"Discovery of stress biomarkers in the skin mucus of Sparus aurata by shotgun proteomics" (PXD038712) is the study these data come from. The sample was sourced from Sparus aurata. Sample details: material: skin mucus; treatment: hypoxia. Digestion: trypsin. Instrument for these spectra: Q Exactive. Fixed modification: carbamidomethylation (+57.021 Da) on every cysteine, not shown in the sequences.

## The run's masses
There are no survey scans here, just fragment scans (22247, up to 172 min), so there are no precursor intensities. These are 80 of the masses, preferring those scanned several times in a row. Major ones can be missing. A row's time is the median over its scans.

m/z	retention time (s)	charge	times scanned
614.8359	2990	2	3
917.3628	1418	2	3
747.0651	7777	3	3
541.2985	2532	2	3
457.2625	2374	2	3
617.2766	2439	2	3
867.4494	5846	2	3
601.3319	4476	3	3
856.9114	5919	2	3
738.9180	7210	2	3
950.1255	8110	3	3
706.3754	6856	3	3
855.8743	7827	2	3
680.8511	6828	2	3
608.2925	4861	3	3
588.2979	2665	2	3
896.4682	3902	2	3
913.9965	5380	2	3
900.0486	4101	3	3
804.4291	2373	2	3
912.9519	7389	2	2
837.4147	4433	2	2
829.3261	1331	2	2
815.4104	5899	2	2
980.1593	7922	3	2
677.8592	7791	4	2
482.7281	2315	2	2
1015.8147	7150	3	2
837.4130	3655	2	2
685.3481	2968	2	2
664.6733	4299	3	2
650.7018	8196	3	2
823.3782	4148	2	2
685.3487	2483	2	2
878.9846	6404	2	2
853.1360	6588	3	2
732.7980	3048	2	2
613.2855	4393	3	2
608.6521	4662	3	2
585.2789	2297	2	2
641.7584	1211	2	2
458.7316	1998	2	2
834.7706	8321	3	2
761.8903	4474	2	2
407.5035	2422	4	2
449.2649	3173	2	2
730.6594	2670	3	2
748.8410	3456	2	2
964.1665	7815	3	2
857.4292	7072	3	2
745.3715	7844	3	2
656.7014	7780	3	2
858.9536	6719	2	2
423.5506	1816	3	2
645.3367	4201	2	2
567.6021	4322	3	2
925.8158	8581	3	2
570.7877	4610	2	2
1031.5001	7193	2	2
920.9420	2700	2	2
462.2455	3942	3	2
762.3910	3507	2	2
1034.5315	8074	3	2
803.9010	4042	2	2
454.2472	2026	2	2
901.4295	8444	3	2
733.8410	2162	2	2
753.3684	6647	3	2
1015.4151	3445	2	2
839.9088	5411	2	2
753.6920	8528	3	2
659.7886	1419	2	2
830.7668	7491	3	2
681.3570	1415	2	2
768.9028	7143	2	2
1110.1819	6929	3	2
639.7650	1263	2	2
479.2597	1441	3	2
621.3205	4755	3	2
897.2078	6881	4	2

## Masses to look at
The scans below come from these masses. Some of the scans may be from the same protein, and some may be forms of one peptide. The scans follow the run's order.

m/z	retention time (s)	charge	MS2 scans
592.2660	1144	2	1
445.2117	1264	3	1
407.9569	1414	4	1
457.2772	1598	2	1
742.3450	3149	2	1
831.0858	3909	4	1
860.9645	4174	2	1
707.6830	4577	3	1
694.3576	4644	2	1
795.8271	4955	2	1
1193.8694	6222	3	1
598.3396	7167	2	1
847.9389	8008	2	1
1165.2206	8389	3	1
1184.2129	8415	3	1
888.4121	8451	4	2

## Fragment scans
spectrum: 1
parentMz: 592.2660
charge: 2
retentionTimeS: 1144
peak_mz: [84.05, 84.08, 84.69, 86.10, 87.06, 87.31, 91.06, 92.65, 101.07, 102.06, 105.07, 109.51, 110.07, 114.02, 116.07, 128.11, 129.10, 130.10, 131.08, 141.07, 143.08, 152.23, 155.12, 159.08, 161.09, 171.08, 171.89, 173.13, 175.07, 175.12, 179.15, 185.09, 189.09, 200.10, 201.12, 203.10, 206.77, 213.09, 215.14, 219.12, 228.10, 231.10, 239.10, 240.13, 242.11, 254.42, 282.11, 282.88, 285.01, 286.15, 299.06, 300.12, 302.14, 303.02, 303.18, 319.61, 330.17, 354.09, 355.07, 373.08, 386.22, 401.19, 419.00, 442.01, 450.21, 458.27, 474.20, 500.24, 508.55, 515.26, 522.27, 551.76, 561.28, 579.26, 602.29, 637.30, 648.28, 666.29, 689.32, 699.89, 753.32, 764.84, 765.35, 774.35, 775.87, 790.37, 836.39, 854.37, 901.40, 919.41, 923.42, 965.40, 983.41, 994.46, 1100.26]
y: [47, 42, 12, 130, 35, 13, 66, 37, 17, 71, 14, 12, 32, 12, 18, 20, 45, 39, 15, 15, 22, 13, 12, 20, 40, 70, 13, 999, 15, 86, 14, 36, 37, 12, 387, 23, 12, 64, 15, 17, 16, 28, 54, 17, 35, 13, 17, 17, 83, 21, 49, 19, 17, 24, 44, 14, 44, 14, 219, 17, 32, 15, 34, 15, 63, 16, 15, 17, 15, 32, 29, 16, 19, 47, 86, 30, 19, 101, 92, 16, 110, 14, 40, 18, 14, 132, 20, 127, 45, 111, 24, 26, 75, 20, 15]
Candidate peptides:
1) SLETSSEM[Oxidation]QR: secure
Protein: Envoplakin-like (LOC115575925, A0A671TZM8)
Matched peaks:
84.05	imm(E-H2O)
86.10	imm(L/I)
101.07	imm(Q)
102.06	imm(E)
161.09	TS-CO internal
171.08	TS-H2O internal
173.13	a2
175.07	SS internal
175.12	y1
189.09	TS internal
201.12	b2
203.10	ET-CO internal
213.09	ET-H2O internal
231.10	ET internal
286.15	y2-NH3
303.18	y2
330.17	b3
386.22	y3-CH4SO
450.21	y3
500.24	b5-H2O
515.26	y4-CH4SO
579.26	y4
602.29	y5-CH4SO
648.28	y5-H2O
666.29	y5
689.32	y6-CH4SO
753.32	y6
790.37	y7-CH4SO
854.37	y7
919.41	y8-CH4SO
965.40	y8-H2O
983.41	y8

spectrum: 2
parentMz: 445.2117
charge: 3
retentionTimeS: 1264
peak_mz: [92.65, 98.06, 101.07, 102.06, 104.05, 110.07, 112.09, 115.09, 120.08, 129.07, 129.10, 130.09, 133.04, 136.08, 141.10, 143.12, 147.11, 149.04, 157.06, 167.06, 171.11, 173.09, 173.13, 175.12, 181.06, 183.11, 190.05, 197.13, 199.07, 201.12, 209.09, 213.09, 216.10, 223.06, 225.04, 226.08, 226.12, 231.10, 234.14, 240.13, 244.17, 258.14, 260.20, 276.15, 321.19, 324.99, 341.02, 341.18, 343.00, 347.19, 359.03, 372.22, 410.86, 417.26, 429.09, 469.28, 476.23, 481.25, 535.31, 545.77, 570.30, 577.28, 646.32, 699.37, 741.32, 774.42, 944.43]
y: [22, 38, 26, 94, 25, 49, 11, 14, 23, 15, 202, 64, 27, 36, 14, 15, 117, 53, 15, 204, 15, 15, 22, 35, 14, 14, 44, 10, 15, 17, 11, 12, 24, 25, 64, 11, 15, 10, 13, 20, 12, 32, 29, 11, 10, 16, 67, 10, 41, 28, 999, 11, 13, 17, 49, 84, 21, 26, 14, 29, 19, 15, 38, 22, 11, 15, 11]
Candidate peptides:
1) NEEDRLTEAEK: probable
Protein: Ezrin b (EZR, A0A671VIE1)
Matched peaks:
102.06	imm(E)
112.09	imm(R-NH3)
129.10	y1-H2O
130.09	y1-NH3
147.11	y1
216.10	a2
226.08	b2-H2O
258.14	y2-H2O
276.15	y2
347.19	y3
476.23	y4
481.25	y8^2+
545.77	y9^2+
577.28	y5

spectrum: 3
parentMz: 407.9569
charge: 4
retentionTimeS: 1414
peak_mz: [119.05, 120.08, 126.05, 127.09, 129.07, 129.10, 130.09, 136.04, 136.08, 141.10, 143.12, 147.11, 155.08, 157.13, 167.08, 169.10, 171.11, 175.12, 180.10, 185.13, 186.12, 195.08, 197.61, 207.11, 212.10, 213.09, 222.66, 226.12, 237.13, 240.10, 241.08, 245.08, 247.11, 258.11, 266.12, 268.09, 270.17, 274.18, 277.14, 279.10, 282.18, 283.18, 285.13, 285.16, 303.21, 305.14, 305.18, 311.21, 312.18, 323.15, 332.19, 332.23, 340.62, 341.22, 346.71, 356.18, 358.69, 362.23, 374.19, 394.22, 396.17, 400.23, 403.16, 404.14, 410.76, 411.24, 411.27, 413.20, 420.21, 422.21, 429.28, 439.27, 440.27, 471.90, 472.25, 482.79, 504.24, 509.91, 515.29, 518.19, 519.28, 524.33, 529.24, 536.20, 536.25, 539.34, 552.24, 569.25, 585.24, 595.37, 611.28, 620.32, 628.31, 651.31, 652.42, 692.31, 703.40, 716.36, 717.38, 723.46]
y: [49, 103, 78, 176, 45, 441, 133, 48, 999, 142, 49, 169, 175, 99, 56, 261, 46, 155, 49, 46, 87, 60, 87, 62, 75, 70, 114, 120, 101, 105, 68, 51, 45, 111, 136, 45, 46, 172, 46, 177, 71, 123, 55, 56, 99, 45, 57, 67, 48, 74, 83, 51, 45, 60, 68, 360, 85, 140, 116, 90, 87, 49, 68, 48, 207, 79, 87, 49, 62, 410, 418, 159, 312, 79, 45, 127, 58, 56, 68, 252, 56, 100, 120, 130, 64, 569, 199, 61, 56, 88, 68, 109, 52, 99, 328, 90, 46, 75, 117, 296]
Candidate peptides:
1) QEYDESGPAIVHRK: secure
Protein: Actin, non-muscle 6.2 (LOC115581364, A0A671UDE5)
Matched peaks:
129.10	y1-H2O
130.09	y1-NH3
136.08	imm(Y)
147.11	y1
226.12	GPA internal
240.10	b2-H2O
241.08	b2-NH3
258.11	b2
270.17	y4^2+
274.18	y7^3+
282.18	PAI internal
303.21	y2
362.23	y6^2+
403.16	b3-H2O
404.14	b3-NH3
410.76	y7^2+
439.27	y8^2+
440.27	y3
482.79	y9^2+
518.19	b4-H2O
536.20	b4
539.34	y4
652.42	y5
723.46	y6

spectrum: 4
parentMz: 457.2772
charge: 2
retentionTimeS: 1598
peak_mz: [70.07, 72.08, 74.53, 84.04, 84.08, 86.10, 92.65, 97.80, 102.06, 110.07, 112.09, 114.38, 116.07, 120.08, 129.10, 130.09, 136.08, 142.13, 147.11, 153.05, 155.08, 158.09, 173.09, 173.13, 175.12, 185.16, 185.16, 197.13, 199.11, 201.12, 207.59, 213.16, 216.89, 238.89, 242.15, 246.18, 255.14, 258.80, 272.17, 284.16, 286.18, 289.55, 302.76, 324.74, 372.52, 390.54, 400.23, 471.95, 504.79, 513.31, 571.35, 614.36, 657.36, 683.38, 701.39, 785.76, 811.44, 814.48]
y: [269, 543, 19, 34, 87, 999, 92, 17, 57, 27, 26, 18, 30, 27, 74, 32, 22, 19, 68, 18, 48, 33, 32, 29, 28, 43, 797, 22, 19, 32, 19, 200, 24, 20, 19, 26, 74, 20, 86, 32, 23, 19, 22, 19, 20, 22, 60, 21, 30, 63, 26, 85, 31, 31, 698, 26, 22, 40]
Candidate peptides:
1) VISTIQPR: secure
Protein: Envoplakin-like (LOC115575925, A0A671TZM8)
Matched peaks:
70.07	imm(P)
72.08	imm(V)
84.04	imm(Q-NH3)
86.10	imm(L/I)
112.09	imm(R-NH3)
158.09	y1-NH3
173.13	IS-CO internal
175.12	y1
185.16	a2
201.12	IS internal
213.16	b2
242.15	IQ internal
255.14	y2-NH3
272.17	y2
400.23	y3
513.31	y4
614.36	y5
683.38	y6-H2O
701.39	y6
814.48	y7

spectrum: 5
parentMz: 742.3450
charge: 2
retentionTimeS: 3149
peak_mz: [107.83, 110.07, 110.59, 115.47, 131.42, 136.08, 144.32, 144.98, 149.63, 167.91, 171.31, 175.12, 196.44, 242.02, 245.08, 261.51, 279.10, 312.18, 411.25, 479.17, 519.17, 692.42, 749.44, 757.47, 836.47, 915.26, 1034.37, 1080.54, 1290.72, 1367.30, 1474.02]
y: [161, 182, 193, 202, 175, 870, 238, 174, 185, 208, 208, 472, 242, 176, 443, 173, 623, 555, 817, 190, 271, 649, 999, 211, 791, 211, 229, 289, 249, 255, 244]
Candidate peptides:
1) [Gln->pyro-Glu]-QEYDESGPAIVHR: secure
Protein: Actin, non-muscle 6.2 (LOC115581364, A0A671UDE5)
Matched peaks:
110.07	imm(H)
136.08	imm(Y)
175.12	y1
245.08	DE internal
279.10	YD internal
312.18	y2
411.25	y3
519.17	b4
692.42	y6
749.44	y7
836.47	y8
1080.54	y10

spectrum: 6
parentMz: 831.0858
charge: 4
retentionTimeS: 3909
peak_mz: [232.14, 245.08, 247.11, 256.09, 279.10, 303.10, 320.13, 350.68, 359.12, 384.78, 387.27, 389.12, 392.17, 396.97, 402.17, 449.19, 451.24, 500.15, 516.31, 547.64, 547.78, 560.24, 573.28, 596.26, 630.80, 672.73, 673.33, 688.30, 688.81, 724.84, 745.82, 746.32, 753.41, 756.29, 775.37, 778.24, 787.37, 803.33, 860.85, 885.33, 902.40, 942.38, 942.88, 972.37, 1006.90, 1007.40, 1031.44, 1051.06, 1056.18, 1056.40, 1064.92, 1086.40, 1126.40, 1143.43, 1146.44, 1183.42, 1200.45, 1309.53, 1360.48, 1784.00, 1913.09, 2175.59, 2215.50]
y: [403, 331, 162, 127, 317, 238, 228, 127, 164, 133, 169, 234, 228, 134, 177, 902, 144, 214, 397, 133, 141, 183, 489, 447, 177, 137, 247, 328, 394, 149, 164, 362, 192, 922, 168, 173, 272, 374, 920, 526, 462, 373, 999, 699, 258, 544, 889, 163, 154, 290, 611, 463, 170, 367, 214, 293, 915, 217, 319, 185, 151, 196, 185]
Candidate peptides:
1) TYHGTLNDEYDEYDDDDDEDRNDEVIR: secure
Protein: Envoplakin-like (LOC115575925, A0A671TZM8)
Matched peaks:
247.11	b2-H2O
359.12	NDE internal
387.27	y3
402.17	b3
451.24	y7^2+
516.31	y4
560.24	b5
573.28	y9^2+
630.80	y10^2+
673.33	b6
688.30	y11^2+
688.81	y11^2+ isotope
745.82	y12^2+
787.37	b7
803.33	y13^2+
860.85	y14^2+
902.40	b8
942.38	y15^2+
1006.90	y16^2+
1007.40	y16^2+ isotope
1031.44	b9
1309.53	b11

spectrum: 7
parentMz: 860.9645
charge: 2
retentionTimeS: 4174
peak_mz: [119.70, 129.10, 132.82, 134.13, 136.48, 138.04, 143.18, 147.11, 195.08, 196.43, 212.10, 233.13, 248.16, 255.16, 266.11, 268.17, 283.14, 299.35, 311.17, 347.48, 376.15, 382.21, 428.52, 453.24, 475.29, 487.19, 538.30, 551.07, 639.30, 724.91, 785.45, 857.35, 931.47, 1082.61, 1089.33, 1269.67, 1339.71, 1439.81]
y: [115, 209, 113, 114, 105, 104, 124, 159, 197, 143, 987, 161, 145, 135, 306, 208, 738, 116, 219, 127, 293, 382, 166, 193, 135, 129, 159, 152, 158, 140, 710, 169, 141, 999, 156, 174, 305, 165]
Candidate peptides: unknown

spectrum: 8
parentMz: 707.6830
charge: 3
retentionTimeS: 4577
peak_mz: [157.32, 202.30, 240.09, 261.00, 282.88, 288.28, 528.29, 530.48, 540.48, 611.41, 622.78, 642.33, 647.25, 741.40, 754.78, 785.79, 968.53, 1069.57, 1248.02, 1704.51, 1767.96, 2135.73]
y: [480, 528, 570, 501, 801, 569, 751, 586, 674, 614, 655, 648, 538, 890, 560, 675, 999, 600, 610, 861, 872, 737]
Candidate peptides:
1) RYMEAQCLTGGLVNPAGAGR: probable
Protein: Envoplakin-like (LOC115575925, A0A671TZM8)
Matched peaks:
528.29	y6
642.33	y7
741.40	y8
968.53	y11
1069.57	y12

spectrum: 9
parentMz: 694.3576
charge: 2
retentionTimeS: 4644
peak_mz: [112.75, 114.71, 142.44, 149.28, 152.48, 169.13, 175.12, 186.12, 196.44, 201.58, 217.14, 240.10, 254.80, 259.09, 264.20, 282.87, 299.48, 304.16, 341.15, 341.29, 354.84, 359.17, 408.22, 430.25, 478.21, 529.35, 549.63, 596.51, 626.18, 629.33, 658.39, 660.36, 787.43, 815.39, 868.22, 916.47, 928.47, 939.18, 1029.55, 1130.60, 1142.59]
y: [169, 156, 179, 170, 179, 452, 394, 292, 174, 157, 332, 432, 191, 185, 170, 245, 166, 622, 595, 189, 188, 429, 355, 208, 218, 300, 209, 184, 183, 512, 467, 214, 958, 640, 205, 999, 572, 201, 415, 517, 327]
Candidate peptides:
1) EQTLEEEIQLR: secure
Protein: Myosin tail domain-containing protein (LOC115593208, A0A671VLB5)
Matched peaks:
175.12	y1
240.10	b2-H2O
341.15	b3-H2O
529.35	y4
658.39	y5
787.43	y6
916.47	y7
1029.55	y8
1130.60	y9
Probably co-isolated: IMNVIGEPIDER/2 at m/z 693.36, with y2 304.16, b3 359.17, y5 629.33, y7 815.39, y8 928.47

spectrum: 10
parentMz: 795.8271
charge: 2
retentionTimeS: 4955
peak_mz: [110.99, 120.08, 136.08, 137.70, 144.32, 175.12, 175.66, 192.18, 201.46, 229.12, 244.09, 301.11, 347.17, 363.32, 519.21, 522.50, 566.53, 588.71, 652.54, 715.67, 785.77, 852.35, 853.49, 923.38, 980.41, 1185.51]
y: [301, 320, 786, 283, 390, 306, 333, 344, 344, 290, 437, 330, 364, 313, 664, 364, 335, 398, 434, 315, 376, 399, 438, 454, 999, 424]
Candidate peptides:
1) GGEYGFGAAFDGDGDR: probable
Protein: Phosphoglucomutase 1 (efcab7, A0A671W698)
Matched peaks:
120.08	imm(F)
136.08	imm(Y)
175.12	y1
244.09	b3
347.17	y3
519.21	y5
852.35	y8
923.38	y9
980.41	y10

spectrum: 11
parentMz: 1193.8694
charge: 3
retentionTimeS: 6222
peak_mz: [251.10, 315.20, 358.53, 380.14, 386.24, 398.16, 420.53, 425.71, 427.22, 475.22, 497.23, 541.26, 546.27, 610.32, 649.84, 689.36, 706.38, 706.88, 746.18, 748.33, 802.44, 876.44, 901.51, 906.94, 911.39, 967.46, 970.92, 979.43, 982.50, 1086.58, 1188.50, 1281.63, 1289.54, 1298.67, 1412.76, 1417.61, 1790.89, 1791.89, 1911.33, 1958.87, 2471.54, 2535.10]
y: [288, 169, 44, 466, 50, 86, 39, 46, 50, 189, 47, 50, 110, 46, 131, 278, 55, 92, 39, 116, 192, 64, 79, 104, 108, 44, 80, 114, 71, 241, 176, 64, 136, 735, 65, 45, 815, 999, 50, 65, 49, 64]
Candidate peptides:
1) NSVQGAQTTIYCAVEPSLENQTGGYYSDCAPAK: probable
Protein: Retinol dehydrogenase 12, like (rdh12l, A0A671WKX3)
Matched peaks:
315.20	y3
386.24	y4
546.27	y5
748.33	y7
911.39	y8
970.92	y18-NH3^2+
979.43	y18^2+
982.50	b10-H2O
1188.50	y11
1289.54	y12

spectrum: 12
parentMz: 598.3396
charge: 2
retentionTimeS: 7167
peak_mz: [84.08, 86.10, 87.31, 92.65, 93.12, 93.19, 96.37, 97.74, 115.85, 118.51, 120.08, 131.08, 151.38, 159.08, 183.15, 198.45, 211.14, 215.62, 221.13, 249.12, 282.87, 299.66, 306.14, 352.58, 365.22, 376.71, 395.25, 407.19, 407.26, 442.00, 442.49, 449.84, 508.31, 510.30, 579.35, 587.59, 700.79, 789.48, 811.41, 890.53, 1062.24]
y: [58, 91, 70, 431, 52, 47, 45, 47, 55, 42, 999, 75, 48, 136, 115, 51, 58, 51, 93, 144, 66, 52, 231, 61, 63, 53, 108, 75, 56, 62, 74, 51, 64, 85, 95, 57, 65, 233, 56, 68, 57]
Candidate peptides:
1) TGFTPLATFLK: secure
Protein: Serpin peptidase inhibitor, clade A (alpha-1 antiproteinase, antitrypsin), member 1 (SERPINA4, A0A671VHN9)
Matched peaks:
84.08	imm(K-NH3)
86.10	imm(L/I)
120.08	imm(F)
131.08	a2
159.08	b2
183.15	PL-CO internal
211.14	PL internal
221.13	FT-CO internal
249.12	FT internal
306.14	b3
395.25	y7^2+
407.19	b4
407.26	y3
508.31	y4
510.30	y9-H2O^2+
579.35	y5
789.48	y7
890.53	y8

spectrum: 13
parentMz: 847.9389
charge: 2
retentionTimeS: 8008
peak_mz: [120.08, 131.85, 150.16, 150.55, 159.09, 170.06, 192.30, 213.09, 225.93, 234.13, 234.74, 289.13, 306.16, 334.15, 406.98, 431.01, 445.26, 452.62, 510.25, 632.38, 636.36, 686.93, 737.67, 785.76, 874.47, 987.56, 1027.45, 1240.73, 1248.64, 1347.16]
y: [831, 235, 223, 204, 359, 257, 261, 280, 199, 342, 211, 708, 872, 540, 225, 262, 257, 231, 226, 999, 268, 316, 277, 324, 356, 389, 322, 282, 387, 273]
Candidate peptides:
1) WFLTCINQPQFLK: probable
Protein: Valine--tRNA ligase (VARS1, A0A671YKS2)
Matched peaks:
120.08	imm(F)
159.09	imm(W)
306.16	a2
334.15	b2
632.38	y5
874.47	y7
987.56	y8
1248.64	y10

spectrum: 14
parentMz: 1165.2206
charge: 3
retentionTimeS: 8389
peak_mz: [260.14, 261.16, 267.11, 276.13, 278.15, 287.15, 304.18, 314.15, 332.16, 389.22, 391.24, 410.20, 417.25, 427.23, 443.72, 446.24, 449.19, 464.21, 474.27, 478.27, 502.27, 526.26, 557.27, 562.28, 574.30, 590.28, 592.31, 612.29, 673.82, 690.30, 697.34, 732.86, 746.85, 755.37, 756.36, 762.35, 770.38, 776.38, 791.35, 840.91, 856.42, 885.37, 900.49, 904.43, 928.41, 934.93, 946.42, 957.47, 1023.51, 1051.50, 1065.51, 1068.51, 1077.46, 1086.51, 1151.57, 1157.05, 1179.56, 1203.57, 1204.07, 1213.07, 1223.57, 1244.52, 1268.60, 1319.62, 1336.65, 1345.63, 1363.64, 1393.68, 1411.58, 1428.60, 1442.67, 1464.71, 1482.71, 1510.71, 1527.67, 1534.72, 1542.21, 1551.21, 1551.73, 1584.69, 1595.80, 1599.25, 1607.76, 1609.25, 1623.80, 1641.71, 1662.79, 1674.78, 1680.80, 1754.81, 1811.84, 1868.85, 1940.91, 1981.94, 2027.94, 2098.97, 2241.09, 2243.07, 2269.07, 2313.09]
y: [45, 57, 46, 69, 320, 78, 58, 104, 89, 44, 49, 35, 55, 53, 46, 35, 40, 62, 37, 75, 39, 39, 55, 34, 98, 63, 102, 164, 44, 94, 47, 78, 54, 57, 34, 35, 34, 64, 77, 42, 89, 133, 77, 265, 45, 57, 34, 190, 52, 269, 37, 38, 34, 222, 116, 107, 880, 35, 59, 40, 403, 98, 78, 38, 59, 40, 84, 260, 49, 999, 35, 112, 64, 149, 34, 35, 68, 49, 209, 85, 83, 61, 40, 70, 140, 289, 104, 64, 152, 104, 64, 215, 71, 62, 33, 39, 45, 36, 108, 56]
Candidate peptides:
1) FRCPETVFQP[Oxidation]SFIGMESAGIHETTYNSIMK: uncertain
2) FRCPETVFQPSFIGM[Oxidation]ESAGIHETTYNSIMK: outside chance
3) FRCP[Oxidation]ETVFQPSFIGMESAGIHETTYNSIMK: outside chance
The fragments leave the site open.
Protein: a variant or close relative of Actin, non-muscle 6.2 (LOC115581364, A0A671UDE5)
Matched peaks for the first candidate:
260.14	y2-H2O
278.15	y2
287.15	b2-NH3
304.18	b2
391.24	y3
464.21	b3
478.27	y4
574.30	y5-H2O
592.31	y5
612.29	y10^2+
690.30	b5
697.34	y12^2+
732.86	y13^2+
755.37	y6
776.38	y14^2+
791.35	b6
840.91	y15^2+
856.42	y7
934.93	y17^2+
957.47	y8
1068.51	y9-H2O
1086.51	y9
1223.57	y10
1336.65	y11
1393.68	y12
1464.71	y13
1534.72	y14-NH3
1607.76	b13-H2O
1662.79	y15-H2O
1680.80	y15
1811.84	y16
1868.85	y17
1981.94	y18

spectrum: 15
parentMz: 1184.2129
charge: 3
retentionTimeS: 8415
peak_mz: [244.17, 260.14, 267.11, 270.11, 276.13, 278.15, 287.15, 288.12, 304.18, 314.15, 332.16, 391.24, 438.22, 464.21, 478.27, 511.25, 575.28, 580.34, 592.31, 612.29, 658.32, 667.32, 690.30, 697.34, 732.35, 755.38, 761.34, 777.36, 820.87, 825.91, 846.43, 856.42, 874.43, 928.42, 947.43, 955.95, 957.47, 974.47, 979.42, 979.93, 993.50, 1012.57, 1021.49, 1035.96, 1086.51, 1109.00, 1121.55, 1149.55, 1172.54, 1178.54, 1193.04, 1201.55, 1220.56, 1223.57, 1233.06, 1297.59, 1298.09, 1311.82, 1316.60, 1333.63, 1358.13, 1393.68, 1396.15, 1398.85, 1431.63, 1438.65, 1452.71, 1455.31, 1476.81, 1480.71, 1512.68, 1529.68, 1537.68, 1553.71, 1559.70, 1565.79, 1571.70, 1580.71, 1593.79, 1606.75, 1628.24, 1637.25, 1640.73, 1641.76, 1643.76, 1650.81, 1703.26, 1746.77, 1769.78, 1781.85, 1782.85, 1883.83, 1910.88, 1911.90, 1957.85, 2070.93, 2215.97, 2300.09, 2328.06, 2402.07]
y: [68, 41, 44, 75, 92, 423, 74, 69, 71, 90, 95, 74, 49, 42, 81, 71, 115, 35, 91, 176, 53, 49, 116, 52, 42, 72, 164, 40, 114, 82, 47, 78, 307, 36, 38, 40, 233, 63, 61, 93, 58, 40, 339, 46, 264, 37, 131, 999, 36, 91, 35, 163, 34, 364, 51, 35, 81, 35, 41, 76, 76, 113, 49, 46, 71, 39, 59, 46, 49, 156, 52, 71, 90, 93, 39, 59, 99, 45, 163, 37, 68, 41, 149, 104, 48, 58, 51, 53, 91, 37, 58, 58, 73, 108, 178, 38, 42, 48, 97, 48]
Candidate peptides:
1) FRCPEALFQPSFLGMESCGIHETTYNSIMK: secure
Protein: a variant or close relative of Actin, non-muscle 6.2 (LOC115581364, A0A671UDE5)
Matched peaks:
260.14	y2-H2O
267.11	HE internal
276.13	FQ internal
278.15	y2
287.15	b2-NH3
304.18	b2
314.15	PSF-H2O internal
332.16	PSF internal
391.24	y3
464.21	b3
478.27	y4
511.25	b8^2+
575.28	b9^2+
592.31	y5
612.29	y10^2+
658.32	b11-H2O^2+
667.32	b11^2+
690.30	b5
697.34	y12^2+
732.35	b12-NH3^2+
755.38	y6
761.34	b6
777.36	y13^2+
820.87	y14^2+
825.91	b14^2+
846.43	a7
856.42	y7
874.43	b7
947.43	b16-NH3^2+
955.95	b16^2+
957.47	y8
979.42	y17^2+
979.93	y17^2+ isotope
993.50	a8
1021.49	b8
1035.96	y18^2+
1086.51	y9
1121.55	a9
1149.55	b9
1178.54	precursor-NH3^3+
1193.04	y21-NH3^2+
1201.55	y21^2+
1223.57	y10
1233.06	b21^2+
1297.59	b22^2+
1298.09	b22^2+ isotope
1316.60	b11-NH3
1333.63	b11
1393.68	y12
1452.71	a12
1480.71	b12
1553.71	y13
1565.79	a13
1571.70	b27-H2O^2+
1580.71	b27^2+
1593.79	b13
1628.24	b28-H2O^2+
1637.25	b28^2+
1640.73	y14
1650.81	b14
1769.78	y15
1781.85	b15
1782.85	b15 isotope
1910.88	b16
1911.90	b16 isotope
1957.85	y17
2070.93	y18
2328.06	b20
2402.07	y21

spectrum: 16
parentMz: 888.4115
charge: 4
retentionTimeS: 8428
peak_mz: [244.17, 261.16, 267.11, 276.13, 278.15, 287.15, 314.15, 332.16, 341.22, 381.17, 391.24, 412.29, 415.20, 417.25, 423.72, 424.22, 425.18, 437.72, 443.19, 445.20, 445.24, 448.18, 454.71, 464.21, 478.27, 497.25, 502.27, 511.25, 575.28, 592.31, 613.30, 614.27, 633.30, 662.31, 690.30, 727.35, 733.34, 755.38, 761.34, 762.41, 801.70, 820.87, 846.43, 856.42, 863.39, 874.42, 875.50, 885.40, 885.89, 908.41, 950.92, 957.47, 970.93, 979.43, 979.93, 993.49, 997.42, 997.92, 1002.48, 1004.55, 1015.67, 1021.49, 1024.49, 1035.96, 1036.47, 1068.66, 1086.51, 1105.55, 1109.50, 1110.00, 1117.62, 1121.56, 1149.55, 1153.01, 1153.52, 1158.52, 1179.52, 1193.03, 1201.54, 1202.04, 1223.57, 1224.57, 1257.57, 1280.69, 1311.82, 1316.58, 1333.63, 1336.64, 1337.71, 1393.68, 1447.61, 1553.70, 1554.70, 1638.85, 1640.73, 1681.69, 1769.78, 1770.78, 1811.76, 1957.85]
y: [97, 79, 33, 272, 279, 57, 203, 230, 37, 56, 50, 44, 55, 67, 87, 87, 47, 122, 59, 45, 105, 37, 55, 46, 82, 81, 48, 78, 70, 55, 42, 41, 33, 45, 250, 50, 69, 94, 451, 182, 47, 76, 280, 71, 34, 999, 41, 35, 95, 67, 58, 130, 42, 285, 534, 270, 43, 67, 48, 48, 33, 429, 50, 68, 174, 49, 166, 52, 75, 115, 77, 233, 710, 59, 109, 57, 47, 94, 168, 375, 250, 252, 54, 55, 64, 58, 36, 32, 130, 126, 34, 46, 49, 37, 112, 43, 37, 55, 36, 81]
Same neutral mass as scan 15, in a different charge state and at about the same time. Shared peaks include scan 15's y13, y14, y14^2+, y15, y17, y17^2+, y18^2+ and y21^2+.
Candidate peptides:
1) FRCPEALFQPSFLGMESCGIHETTYNSIMK: secure
Protein: a variant or close relative of Actin, non-muscle 6.2 (LOC115581364, A0A671UDE5)
Matched peaks:
261.16	LF internal
267.11	HE internal
276.13	FQ internal
278.15	y2
287.15	b2-NH3
314.15	PSF-H2O internal
332.16	PSF internal
381.17	b6^2+
391.24	y3
437.72	b7^2+
445.24	PSFL internal
464.21	b3
478.27	y4
502.27	PSFLG internal
511.25	b8^2+
575.28	b9^2+
592.31	y5
633.30	PSFLGM internal
662.31	a5
690.30	b5
733.34	a6
755.38	y6
761.34	b6
820.87	y14^2+
846.43	a7
856.42	y7
874.42	b7
885.40	y15^2+
950.92	y16^2+
957.47	y8
979.43	y17^2+
979.93	y17^2+ isotope
993.49	a8
1021.49	b8
1035.96	y18^2+
1086.51	y9
1109.50	y19^2+
1110.00	y19^2+ isotope
1121.56	a9
1149.55	b9
1153.01	y20^2+
1153.52	y20^2+ isotope
1193.03	y21-NH3^2+
1201.54	y21^2+
1202.04	y21^2+ isotope
1223.57	y10
1224.57	y10 isotope
1333.63	b11
1336.64	y11
1393.68	y12
1553.70	y13
1554.70	y13 isotope
1640.73	y14
1769.78	y15
1770.78	y15 isotope
1957.85	y17

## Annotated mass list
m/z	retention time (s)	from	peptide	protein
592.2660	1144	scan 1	SLETSSEM[Oxidation]QR	Envoplakin-like (A0A671TZM8)
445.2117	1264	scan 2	NEEDRLTEAEK	EZR
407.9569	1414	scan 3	QEYDESGPAIVHRK	Actin, non-muscle 6.2 (A0A671UDE5)
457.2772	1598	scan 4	VISTIQPR	Envoplakin-like (A0A671TZM8)
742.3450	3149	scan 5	[Gln->pyro-Glu]-QEYDESGPAIVHR	Actin, non-muscle 6.2 (A0A671UDE5)
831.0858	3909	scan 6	TYHGTLNDEYDEYDDDDDEDRNDEVIR	Envoplakin-like (A0A671TZM8)
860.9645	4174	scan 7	unlabelled	-
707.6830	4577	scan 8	RYMEAQCLTGGLVNPAGAGR	Envoplakin-like (A0A671TZM8)
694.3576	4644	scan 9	EQTLEEEIQLR	Myosin tail domain-containing protein (A0A671VLB5)
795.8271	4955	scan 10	GGEYGFGAAFDGDGDR	efcab7
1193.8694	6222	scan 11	NSVQGAQTTIYCAVEPSLENQTGGYYSDCAPAK	rdh12l
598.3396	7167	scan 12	TGFTPLATFLK	SERPINA4
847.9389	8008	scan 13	WFLTCINQPQFLK	VARS1
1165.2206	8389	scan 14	FRCPETVFQP[Oxidation]SFIGMESAGIHETTYNSIMK (site uncertain)	a variant or close relative of Actin, non-muscle 6.2 (A0A671UDE5)
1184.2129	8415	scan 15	FRCPEALFQPSFLGMESCGIHETTYNSIMK	a variant or close relative of Actin, non-muscle 6.2 (A0A671UDE5)
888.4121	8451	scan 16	FRCPEALFQPSFLGMESCGIHETTYNSIMK	a variant or close relative of Actin, non-muscle 6.2 (A0A671UDE5)

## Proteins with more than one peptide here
- Scans 1, 4, 6 and 8: 4 peptides of Envoplakin-like (LOC115575925, A0A671TZM8). These scans cover residues 501-527, 805-812, 1304-1313 and 1606-1625 of its 1709 residues.
- Scans 3, 5, 14, 15 and 16: 4 peptides of Actin, non-muscle 6.2 (LOC115581364, A0A671UDE5) or of its close relatives.